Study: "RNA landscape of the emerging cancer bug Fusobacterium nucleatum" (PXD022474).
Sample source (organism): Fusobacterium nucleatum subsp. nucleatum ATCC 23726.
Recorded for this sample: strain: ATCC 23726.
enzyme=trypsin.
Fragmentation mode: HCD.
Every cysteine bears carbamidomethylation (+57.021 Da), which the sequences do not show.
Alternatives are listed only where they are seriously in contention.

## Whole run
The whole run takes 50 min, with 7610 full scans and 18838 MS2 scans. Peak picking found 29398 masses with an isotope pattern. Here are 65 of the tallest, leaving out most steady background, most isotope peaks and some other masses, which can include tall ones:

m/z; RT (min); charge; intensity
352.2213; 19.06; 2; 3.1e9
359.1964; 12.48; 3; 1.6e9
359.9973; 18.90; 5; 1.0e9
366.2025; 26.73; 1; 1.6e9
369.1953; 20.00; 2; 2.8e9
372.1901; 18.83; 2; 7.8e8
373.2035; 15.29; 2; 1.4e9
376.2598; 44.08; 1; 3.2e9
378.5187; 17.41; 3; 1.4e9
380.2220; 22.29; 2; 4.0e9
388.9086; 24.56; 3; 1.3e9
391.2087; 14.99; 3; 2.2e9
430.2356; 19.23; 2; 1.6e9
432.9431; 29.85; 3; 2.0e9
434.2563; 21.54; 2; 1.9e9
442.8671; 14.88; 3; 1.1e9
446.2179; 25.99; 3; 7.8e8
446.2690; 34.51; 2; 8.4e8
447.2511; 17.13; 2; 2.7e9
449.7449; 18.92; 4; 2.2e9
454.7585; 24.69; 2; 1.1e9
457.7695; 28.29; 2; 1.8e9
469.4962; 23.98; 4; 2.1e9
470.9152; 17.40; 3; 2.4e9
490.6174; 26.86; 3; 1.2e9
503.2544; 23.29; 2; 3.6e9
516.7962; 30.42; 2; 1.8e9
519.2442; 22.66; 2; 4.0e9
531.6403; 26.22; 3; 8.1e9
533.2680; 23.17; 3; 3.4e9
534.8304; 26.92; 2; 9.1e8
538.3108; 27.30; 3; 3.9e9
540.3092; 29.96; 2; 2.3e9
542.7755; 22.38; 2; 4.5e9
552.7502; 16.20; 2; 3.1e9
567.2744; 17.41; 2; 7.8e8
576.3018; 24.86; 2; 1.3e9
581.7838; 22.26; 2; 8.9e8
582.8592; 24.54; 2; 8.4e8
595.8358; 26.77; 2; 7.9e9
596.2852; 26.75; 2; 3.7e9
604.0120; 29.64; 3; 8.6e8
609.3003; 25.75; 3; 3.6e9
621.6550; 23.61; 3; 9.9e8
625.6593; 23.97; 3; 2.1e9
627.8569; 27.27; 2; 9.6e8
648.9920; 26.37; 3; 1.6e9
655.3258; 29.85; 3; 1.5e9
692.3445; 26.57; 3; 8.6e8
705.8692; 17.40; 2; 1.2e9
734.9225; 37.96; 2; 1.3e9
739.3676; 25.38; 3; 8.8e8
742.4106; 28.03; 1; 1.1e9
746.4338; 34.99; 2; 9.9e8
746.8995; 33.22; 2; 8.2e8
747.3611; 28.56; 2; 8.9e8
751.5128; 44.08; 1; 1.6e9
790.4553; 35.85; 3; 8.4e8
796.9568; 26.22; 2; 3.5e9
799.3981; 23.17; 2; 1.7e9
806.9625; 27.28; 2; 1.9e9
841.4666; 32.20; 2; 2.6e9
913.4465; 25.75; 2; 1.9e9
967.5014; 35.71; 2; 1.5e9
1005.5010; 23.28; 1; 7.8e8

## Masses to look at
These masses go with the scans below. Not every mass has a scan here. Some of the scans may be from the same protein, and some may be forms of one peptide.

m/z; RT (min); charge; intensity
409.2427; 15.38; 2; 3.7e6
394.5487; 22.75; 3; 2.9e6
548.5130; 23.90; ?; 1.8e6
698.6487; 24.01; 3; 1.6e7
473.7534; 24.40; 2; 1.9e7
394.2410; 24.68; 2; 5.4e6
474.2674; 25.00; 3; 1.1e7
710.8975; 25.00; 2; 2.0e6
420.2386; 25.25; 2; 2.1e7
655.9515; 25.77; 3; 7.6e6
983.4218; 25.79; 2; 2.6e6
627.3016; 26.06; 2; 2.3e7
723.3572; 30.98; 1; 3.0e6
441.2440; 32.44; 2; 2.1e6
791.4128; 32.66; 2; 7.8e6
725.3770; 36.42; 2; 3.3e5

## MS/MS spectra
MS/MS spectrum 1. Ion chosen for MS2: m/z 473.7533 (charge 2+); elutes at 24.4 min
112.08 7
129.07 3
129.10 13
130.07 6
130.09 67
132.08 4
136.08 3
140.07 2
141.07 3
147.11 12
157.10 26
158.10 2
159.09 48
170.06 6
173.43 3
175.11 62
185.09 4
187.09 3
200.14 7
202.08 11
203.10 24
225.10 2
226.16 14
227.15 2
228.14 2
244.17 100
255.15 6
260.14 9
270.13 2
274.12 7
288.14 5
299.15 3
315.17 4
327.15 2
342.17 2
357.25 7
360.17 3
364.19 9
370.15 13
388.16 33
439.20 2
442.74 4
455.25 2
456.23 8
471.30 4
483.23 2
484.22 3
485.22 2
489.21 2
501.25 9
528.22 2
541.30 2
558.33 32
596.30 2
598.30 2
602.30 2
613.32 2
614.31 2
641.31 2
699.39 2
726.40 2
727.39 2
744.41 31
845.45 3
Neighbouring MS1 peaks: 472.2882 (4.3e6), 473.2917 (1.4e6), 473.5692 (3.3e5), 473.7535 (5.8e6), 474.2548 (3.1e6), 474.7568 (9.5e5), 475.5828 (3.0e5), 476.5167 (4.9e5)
Assigned peaks:
mz,ion
147.11,y1
244.17,y2
357.25,y3
471.30,y4
558.33,y5
744.41,y6
845.45,y7
203.10,b2
129.10,y1-H2O
130.09,y1-NH3
226.16,y2-H2O
541.30,y5-NH3
726.40,y6-H2O
364.19,y6-NH3^2+
185.09,b2-H2O
175.11,a2
200.14,int(NI-CO)
202.08,int(SN)
228.14,int(NI)
260.14,int(TW-CO)
274.12,int(WS)
288.14,int(TW)
315.17,int(SNI)
370.15,int(WSN-H2O)
388.16,int(WSN)
489.21,int(TWSN)
501.25,int(WSNI)
159.09,immonium W
Call: TTWSNIPK - confident, 99%
From: Aminotransferase (HMPREF0397_0747, D5RC12)

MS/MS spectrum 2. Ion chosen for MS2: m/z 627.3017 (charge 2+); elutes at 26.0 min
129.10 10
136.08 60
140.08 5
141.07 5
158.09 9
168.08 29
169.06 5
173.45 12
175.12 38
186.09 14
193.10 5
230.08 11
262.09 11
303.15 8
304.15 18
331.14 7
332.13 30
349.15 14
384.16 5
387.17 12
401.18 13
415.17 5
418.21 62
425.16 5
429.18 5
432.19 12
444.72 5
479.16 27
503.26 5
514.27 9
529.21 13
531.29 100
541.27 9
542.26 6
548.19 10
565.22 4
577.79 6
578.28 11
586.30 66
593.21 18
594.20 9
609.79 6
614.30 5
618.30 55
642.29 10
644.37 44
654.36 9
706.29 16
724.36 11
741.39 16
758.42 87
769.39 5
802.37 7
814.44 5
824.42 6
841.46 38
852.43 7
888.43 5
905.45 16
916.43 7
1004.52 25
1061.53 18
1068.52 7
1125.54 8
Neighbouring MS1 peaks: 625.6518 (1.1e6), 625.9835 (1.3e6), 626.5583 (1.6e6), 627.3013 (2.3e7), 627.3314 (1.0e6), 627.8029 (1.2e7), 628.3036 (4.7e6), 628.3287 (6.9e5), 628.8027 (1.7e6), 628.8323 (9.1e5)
Assigned peaks:
mz,ion
175.12,y1
418.21,y3
531.29,y4
644.37,y5
758.42,y6
905.45,y7
1068.52,y8
1125.54,y9
186.09,b2
349.15,b3
401.18,y3-NH3
514.27,y4-NH3
741.39,y6-NH3
841.46,y7-CH4SO
888.43,y7-NH3
444.72,y7-NH3^2+
1004.52,y8-CH4SO
1061.53,y9-CH4SO
168.08,b2-H2O
169.06,b2-NH3
331.14,b3-H2O
332.13,b3-NH3
432.19,b4-CH4SO
479.16,b4-NH3
593.21,b5-NH3
706.29,b6-NH3
158.09,a2
618.30,parent-H2O^2+
262.09,int(M[Oxidation]N)
136.08,immonium Y
Call: QGYM[Oxidation]NLLNER - confident, 99%
From: Aminotransferase (HMPREF0397_0747, D5RC12)

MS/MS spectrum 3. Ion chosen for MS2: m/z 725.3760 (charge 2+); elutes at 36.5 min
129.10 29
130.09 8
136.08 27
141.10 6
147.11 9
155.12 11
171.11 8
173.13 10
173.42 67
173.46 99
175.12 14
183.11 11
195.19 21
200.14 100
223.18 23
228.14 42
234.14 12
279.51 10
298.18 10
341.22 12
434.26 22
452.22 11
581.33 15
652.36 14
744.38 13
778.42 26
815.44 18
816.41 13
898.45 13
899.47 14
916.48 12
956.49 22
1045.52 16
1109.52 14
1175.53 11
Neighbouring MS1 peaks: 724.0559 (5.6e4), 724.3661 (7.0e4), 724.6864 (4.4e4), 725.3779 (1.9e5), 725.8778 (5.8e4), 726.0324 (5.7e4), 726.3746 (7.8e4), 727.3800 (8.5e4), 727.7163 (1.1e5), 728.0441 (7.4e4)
Assigned peaks:
mz,ion
147.11,y1
234.14,y2
434.26,y4
581.33,y5
652.36,y6
815.44,y7
1109.52,y9
228.14,b2
341.22,b3
129.10,y1-H2O
130.09,y1-NH3
200.14,a2
136.08,immonium Y
Call: NILFM[Oxidation]YAFSLSK - confident, 99%
From: Aminotransferase (HMPREF0397_0747, D5RC12)

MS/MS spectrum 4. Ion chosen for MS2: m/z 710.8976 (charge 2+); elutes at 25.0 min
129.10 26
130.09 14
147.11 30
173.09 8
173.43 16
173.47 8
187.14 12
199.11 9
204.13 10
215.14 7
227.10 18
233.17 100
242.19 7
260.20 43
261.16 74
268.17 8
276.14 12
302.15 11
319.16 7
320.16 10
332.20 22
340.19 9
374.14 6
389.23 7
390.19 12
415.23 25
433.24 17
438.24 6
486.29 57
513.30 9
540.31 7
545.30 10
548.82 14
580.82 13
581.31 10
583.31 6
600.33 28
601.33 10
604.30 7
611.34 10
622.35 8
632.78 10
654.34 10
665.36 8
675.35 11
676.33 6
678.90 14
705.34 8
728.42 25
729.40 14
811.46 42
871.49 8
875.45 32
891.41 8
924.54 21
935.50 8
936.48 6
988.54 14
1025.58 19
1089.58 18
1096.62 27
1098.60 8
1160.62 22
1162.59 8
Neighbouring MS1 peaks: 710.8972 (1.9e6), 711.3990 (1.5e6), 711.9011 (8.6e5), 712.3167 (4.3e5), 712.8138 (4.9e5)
Assigned peaks:
mz,ion
147.11,y1
260.20,y2
486.29,y4
600.33,y5
728.42,y6
875.45,y7
438.24,y7^2+
988.54,y8
1089.58,y9
545.30,y9^2+
1160.62,y10
580.82,y10^2+
654.34,y11^2+
261.16,b2
332.20,b3
935.50,b8
129.10,y1-H2O
130.09,y1-NH3
242.19,y2-H2O
583.31,y5-NH3
811.46,y7-CH4SO
513.30,y9-CH4SO^2+
548.82,y10-CH4SO^2+
415.23,b4-H2O
675.35,b6-H2O
233.17,a2
678.90,parent-CH4SO^2+
173.09,int(AT)
187.14,int(TI-CO)
199.11,int(PE-CO)
215.14,int(TI)
227.10,int(PE)
276.14,int(M[Oxidation]K)
302.15,int(FAT-H2O)
320.16,int(FAT)
340.19,int(PEL)
Call: LFATIM[Oxidation]KNPELK - confident, 99%
From: Aminotransferase (HMPREF0397_0747, D5RC12)

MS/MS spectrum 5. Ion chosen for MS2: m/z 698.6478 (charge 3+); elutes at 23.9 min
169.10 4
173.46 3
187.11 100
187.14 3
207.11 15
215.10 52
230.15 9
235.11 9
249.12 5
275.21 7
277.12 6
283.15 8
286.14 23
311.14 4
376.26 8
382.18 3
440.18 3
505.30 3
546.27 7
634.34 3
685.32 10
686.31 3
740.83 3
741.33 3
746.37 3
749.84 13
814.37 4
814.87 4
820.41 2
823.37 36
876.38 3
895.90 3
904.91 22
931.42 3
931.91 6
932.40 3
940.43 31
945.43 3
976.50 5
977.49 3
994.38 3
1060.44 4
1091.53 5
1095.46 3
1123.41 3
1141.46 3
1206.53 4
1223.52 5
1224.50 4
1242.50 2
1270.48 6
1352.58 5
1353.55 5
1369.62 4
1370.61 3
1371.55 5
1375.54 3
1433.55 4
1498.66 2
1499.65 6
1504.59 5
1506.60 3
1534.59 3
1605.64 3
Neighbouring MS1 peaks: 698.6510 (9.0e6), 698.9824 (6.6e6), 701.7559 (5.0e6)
Assigned peaks:
mz,ion
275.21,y2
376.26,y3
505.30,y4
634.34,y5
820.41,y7
976.50,y8
1091.53,y9
546.27,y9^2+
1369.62,y11
685.32,y11^2+
1498.66,y12
749.84,y12^2+
823.37,y13^2+
904.91,y14^2+
940.43,y15^2+
215.10,b2
286.14,b3
746.37,y6-NH3
740.83,y12-H2O^2+
741.33,y12-NH3^2+
814.37,y13-H2O^2+
814.87,y13-NH3^2+
895.90,y14-H2O^2+
931.42,y15-H2O^2+
931.91,y15-NH3^2+
187.11,a2
207.11,int(AY-CO)
230.15,int(TK)
235.11,int(AY)
249.12,int(FE-CO)
277.12,int(FE)
283.15,int(YF-CO)
311.14,int(YF)
382.18,int(AYF)
440.18,int(YFE)
Call: DVAYFEYDDRGEEETKK - confident, 99%
From: Aminotransferase (HMPREF0397_0747, D5RC12)

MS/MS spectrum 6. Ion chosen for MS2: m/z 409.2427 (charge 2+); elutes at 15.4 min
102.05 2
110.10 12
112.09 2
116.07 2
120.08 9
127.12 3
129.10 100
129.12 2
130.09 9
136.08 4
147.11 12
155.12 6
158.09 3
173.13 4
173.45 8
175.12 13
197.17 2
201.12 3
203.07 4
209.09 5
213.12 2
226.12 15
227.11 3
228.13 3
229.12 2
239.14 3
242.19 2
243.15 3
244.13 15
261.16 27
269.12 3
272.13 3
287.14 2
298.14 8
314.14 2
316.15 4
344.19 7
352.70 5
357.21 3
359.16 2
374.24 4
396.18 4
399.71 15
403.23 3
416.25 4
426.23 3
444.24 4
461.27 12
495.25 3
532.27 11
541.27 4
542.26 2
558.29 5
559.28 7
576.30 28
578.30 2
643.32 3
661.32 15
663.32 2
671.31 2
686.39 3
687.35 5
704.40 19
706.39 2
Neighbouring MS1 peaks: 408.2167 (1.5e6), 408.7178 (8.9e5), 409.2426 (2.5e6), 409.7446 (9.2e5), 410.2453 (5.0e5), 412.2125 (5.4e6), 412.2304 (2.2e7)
Assigned peaks:
mz,ion
147.11,y1
261.16,y2
374.24,y3
461.27,y4
576.30,y5
704.40,y6
352.70,y6^2+
242.19,b2
357.21,b3
444.24,b4
129.10,y1-H2O
130.09,y1-NH3
243.15,y2-H2O
244.13,y2-NH3
558.29,y5-H2O
686.39,y6-H2O
344.19,y6-NH3^2+
426.23,b4-H2O
416.25,a4
298.14,int(DSI-H2O)
316.15,int(DSI)
Call: IKDSINK - fairly confident, 95%
From: Aminotransferase (HMPREF0397_0747, D5RC12)

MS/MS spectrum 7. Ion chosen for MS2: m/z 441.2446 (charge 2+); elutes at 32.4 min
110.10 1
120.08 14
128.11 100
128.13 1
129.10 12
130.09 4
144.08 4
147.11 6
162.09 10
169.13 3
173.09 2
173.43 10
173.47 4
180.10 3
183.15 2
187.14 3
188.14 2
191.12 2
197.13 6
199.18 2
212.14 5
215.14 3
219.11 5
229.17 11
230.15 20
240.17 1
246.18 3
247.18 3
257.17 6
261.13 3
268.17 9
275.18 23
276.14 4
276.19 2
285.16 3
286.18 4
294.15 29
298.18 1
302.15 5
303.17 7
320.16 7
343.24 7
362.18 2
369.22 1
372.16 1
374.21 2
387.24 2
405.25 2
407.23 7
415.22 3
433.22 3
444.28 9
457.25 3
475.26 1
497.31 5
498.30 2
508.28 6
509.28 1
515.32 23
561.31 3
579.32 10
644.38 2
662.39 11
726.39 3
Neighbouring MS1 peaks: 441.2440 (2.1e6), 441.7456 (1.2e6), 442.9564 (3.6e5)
Assigned peaks:
mz,ion
147.11,y1
294.15,y2
407.23,y3
508.28,y4
579.32,y5
726.39,y6
303.17,b2
374.21,b3
475.26,b4
129.10,y1-H2O
130.09,y1-NH3
230.15,y2-CH4SO
276.14,y2-H2O
343.24,y3-CH4SO
444.28,y4-CH4SO
515.32,y5-CH4SO
561.31,y5-H2O
662.39,y6-CH4SO
285.16,b2-H2O
457.25,b4-H2O
128.11,a1
275.18,a2
173.09,int(AT)
191.12,int(FA-CO)
219.11,int(FA)
261.13,int(IM[Oxidation])
268.17,int(ATI-H2O)
286.18,int(ATI)
302.15,int(FAT-H2O)
320.16,int(FAT)
362.18,int(TIM[Oxidation])
120.08,immonium F
Call: [Acetyl]-LFATIM[Oxidation]K - fairly confident, 90%
From: Aminotransferase (HMPREF0397_0747, D5RC12)

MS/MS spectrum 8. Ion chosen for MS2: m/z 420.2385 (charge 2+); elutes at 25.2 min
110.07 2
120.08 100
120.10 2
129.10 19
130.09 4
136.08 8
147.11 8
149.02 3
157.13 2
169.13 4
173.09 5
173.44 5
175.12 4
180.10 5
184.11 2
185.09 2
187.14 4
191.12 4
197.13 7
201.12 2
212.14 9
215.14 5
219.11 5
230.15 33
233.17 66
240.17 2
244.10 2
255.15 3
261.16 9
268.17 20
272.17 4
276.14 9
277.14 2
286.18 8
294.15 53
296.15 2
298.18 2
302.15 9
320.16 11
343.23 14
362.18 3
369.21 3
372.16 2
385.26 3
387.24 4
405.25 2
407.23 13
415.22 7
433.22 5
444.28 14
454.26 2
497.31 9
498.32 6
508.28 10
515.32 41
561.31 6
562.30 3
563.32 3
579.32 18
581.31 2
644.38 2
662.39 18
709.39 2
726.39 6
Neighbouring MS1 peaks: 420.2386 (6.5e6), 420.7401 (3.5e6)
Against scan 7, the neutral mass is about 42.01 Da lighter. The peaks in common include scan 7's y1, y2, y3, y4, y5 and y6. Moved by the same mass: scan 7's b2 to 261.16.
Assigned peaks:
mz,ion
147.11,y1
294.15,y2
407.23,y3
508.28,y4
579.32,y5
726.39,y6
261.16,b2
129.10,y1-H2O
130.09,y1-NH3
230.15,y2-CH4SO
276.14,y2-H2O
343.23,y3-CH4SO
444.28,y4-CH4SO
515.32,y5-CH4SO
561.31,y5-H2O
562.30,y5-NH3
662.39,y6-CH4SO
233.17,a2
173.09,int(AT)
187.14,int(TI-CO)
191.12,int(FA-CO)
197.13,int(TI-H2O)
215.14,int(TI)
219.11,int(FA)
268.17,int(ATI-H2O)
286.18,int(ATI)
302.15,int(FAT-H2O)
320.16,int(FAT)
120.08,immonium F
Call: LFATIM[Oxidation]K - confident, 99%
From: Aminotransferase (HMPREF0397_0747, D5RC12)

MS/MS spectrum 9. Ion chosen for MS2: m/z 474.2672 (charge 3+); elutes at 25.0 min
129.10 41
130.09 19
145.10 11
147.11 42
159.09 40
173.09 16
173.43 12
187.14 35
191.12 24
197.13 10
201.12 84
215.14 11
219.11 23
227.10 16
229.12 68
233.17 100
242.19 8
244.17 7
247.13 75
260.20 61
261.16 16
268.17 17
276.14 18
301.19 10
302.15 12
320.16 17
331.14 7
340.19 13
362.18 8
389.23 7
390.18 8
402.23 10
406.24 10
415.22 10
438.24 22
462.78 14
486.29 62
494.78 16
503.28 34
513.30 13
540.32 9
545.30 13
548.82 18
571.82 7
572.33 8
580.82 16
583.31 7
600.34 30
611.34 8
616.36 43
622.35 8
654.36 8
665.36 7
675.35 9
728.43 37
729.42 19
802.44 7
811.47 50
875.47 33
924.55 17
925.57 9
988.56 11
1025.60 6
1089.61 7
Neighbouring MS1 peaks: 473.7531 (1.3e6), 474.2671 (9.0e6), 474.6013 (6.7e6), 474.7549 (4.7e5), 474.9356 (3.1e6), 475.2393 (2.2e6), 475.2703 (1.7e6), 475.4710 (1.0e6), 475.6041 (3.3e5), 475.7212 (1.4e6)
Same neutral mass as scan 4, at another charge and at about the same time. Recurring here: that scan's y6, y7, y7^2+, y8, y9, y9^2+, y10^2+ and y11^2+.
Assigned peaks:
mz,ion
147.11,y1
260.20,y2
389.23,y3
486.29,y4
600.34,y5
728.43,y6
875.47,y7
438.24,y7^2+
988.56,y8
494.78,y8^2+
1089.61,y9
545.30,y9^2+
580.82,y10^2+
654.36,y11^2+
261.16,b2
129.10,y1-H2O
130.09,y1-NH3
242.19,y2-H2O
583.31,y5-NH3
811.47,y7-CH4SO
406.24,y7-CH4SO^2+
924.55,y8-CH4SO
462.78,y8-CH4SO^2+
1025.60,y9-CH4SO
513.30,y9-CH4SO^2+
548.82,y10-CH4SO^2+
571.82,y10-H2O^2+
622.35,y11-CH4SO^2+
675.35,b6-H2O
402.23,b7-H2O^2+
233.17,a2
302.15,int(FAT-H2O)
320.16,int(FAT)
340.19,int(PEL)
390.18,int(M[Oxidation]KN)
572.33,y10-H2O^2+ M+1
Call: LFATIM[Oxidation]KNPELK - confident, 99%
From: Aminotransferase (HMPREF0397_0747, D5RC12)
Further peaks fit a co-eluting peptide: SGWITTGPK/2 at m/z 473.75, with y2 244.17, y3 301.19, b3 331.14, y5 503.28, y6 616.36

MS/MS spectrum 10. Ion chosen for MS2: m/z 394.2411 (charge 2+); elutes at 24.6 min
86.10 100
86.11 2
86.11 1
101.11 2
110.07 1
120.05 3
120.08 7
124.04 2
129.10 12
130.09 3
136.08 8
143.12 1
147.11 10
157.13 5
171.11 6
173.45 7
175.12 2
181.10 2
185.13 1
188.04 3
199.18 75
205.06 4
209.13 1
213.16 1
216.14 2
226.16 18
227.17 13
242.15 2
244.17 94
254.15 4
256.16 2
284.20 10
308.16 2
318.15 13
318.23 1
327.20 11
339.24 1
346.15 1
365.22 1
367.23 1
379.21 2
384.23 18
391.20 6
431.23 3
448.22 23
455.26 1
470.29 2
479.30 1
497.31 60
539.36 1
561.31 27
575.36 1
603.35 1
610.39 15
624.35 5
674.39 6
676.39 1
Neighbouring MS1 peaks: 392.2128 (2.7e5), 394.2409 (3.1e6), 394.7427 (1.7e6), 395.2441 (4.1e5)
Assigned peaks:
mz,ion
147.11,y1
244.17,y2
391.20,y3
448.22,y4
561.31,y5
674.39,y6
227.17,b2
129.10,y1-H2O
130.09,y1-NH3
226.16,y2-H2O
327.20,y3-CH4SO
384.23,y4-CH4SO
497.31,y5-CH4SO
610.39,y6-CH4SO
199.18,a2
143.12,int(IG-CO)
171.11,int(IG)
205.06,int(GM[Oxidation])
284.20,int(LIG)
318.15,int(IGM[Oxidation])
431.23,int(LIGM[Oxidation])
86.10,immonium L/I
101.11,immonium K
Call: LLIGM[Oxidation]PK - confident, 99%
From: Aminotransferase (HMPREF0397_0747, D5RC12)

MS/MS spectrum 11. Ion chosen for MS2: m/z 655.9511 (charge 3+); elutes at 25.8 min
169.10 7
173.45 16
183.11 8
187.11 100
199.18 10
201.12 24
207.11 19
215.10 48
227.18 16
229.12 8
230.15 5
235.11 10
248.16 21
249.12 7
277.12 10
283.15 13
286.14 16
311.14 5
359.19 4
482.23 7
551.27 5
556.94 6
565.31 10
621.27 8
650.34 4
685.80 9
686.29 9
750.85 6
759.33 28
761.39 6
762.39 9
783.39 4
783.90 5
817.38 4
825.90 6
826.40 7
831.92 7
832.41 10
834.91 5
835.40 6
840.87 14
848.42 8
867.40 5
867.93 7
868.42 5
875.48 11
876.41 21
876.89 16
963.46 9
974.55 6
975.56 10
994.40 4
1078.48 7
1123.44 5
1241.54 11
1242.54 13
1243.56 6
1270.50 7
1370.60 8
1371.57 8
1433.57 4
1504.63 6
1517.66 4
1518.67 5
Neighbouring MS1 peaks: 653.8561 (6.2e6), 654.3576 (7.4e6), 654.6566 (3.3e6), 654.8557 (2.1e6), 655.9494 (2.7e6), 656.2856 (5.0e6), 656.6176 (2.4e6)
Against scan 5, the neutral mass is about 128.09 Da lighter. Shared peaks include that scan's b2 and b3. Shifted by that mass, divided by the ion's charge: scan 5's y3 to 248.16 (y2 here), y8 to 848.42 (y7 here), y9 to 963.46 (y8 here), y9^2+ to 482.23 (y8^2+ here), y11 to 1241.54 (y10 here).
Assigned peaks:
mz,ion
248.16,y2
848.42,y7
963.46,y8
482.23,y8^2+
1078.48,y9
1241.54,y10
621.27,y10^2+
1370.60,y11
685.80,y11^2+
1517.66,y12
759.33,y12^2+
840.87,y13^2+
215.10,b2
286.14,b3
230.15,y2-H2O
359.19,y3-H2O
187.11,a2
207.11,int(AY-CO)
235.11,int(AY)
249.12,int(FE-CO)
277.12,int(FE)
686.29,y11^2+ M+1
1242.54,y10 M+1
1518.67,y12 M+1
Call: DVAYFEYDDRGEEETK - confident, 99%
From: Aminotransferase (HMPREF0397_0747, D5RC12)

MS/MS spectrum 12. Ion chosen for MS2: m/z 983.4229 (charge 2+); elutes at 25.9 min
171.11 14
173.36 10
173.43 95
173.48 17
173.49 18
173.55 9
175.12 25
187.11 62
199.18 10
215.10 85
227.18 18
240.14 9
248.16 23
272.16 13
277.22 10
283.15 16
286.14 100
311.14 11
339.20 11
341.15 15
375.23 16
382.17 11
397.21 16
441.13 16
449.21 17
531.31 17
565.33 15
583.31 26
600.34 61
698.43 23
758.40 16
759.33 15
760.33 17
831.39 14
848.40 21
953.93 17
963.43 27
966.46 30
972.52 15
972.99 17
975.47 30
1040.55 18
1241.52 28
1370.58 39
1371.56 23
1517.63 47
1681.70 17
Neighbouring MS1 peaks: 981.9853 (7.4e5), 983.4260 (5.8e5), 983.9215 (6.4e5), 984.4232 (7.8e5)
Same neutral mass as scan 11, at another charge and at about the same time. Recurring here: that scan's b2, b3, y2, y10, y11, y12 and y12^2+.
Assigned peaks:
mz,ion
248.16,y2
848.40,y7
963.43,y8
1241.52,y10
1370.58,y11
1517.63,y12
759.33,y12^2+
215.10,b2
286.14,b3
449.21,b4
831.39,y7-NH3
187.11,a2
171.11,int(VA)
382.17,int(AYF)
Call: DVAYFEYDDRGEEETK - confident, 99%
From: Aminotransferase (HMPREF0397_0747, D5RC12)

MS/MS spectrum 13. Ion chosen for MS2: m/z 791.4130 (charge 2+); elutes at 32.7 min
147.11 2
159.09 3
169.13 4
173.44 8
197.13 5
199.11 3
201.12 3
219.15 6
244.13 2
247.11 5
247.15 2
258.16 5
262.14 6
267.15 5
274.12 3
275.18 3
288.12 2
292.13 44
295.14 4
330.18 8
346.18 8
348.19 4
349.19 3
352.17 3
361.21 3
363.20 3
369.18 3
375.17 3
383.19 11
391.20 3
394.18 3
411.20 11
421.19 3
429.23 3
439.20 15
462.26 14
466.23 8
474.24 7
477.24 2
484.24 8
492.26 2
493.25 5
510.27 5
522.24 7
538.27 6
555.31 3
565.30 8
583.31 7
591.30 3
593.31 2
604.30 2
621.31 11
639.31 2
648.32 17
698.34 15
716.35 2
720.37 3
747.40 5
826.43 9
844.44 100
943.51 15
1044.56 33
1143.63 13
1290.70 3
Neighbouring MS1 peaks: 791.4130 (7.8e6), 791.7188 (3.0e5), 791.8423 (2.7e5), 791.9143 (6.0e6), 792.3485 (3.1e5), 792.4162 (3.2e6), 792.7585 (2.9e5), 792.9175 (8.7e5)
Assigned peaks:
mz,ion
147.11,y1
262.14,y2
361.21,y3
462.26,y4
591.30,y5
648.32,y6
747.40,y7
844.44,y8
943.51,y9
1044.56,y10
1143.63,y11
1290.70,y12
292.13,b3
439.20,b4
538.27,b5
639.31,b6
244.13,y2-H2O
826.43,y8-H2O
274.12,b3-H2O
421.19,b4-H2O
621.31,b6-H2O
720.37,b7-H2O
411.20,a4
510.27,a5
169.13,int(VP-CO)
197.13,int(VP)
201.12,int(VT)
267.15,int(FF-CO)
288.12,int(GET)
295.14,int(FF)
330.18,int(FVT-H2O)
348.19,int(FVT)
352.17,int(GFF)
383.19,int(PVGE)
484.24,int(PVGET)
583.31,int(PVGETV)
Call: SGFFVTVPVGETVDK - confident, 99%
From: Aminotransferase (HMPREF0397_0747, D5RC12)

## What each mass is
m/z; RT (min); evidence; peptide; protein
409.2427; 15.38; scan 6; IKDSINK; Aminotransferase (D5RC12)
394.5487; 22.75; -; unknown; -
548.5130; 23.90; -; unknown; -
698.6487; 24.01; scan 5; DVAYFEYDDRGEEETKK; Aminotransferase (D5RC12)
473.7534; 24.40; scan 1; TTWSNIPK; Aminotransferase (D5RC12)
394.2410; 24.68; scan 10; LLIGM[Oxidation]PK; Aminotransferase (D5RC12)
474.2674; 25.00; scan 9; LFATIM[Oxidation]KNPELK; Aminotransferase (D5RC12)
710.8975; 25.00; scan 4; LFATIM[Oxidation]KNPELK; Aminotransferase (D5RC12)
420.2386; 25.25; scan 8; LFATIM[Oxidation]K; Aminotransferase (D5RC12)
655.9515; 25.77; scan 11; DVAYFEYDDRGEEETK; Aminotransferase (D5RC12)
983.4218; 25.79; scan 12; DVAYFEYDDRGEEETK; Aminotransferase (D5RC12)
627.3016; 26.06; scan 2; QGYM[Oxidation]NLLNER; Aminotransferase (D5RC12)
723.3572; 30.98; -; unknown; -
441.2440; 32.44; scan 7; [Acetyl]-LFATIM[Oxidation]K; Aminotransferase (D5RC12)
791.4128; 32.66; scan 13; SGFFVTVPVGETVDK; Aminotransferase (D5RC12)
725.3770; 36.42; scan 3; NILFM[Oxidation]YAFSLSK; Aminotransferase (D5RC12)

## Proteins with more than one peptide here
- Scans 1, 2, 3, 4, 5, 6, 7, 8, 9, 10, 11, 12 and 13: 10 peptides of Aminotransferase (HMPREF0397_0747, D5RC12). These scans cover residues 221-237, 241-259, 294-301, 306-317, 325-334, 354-368 and 406-412 of its 415 residues.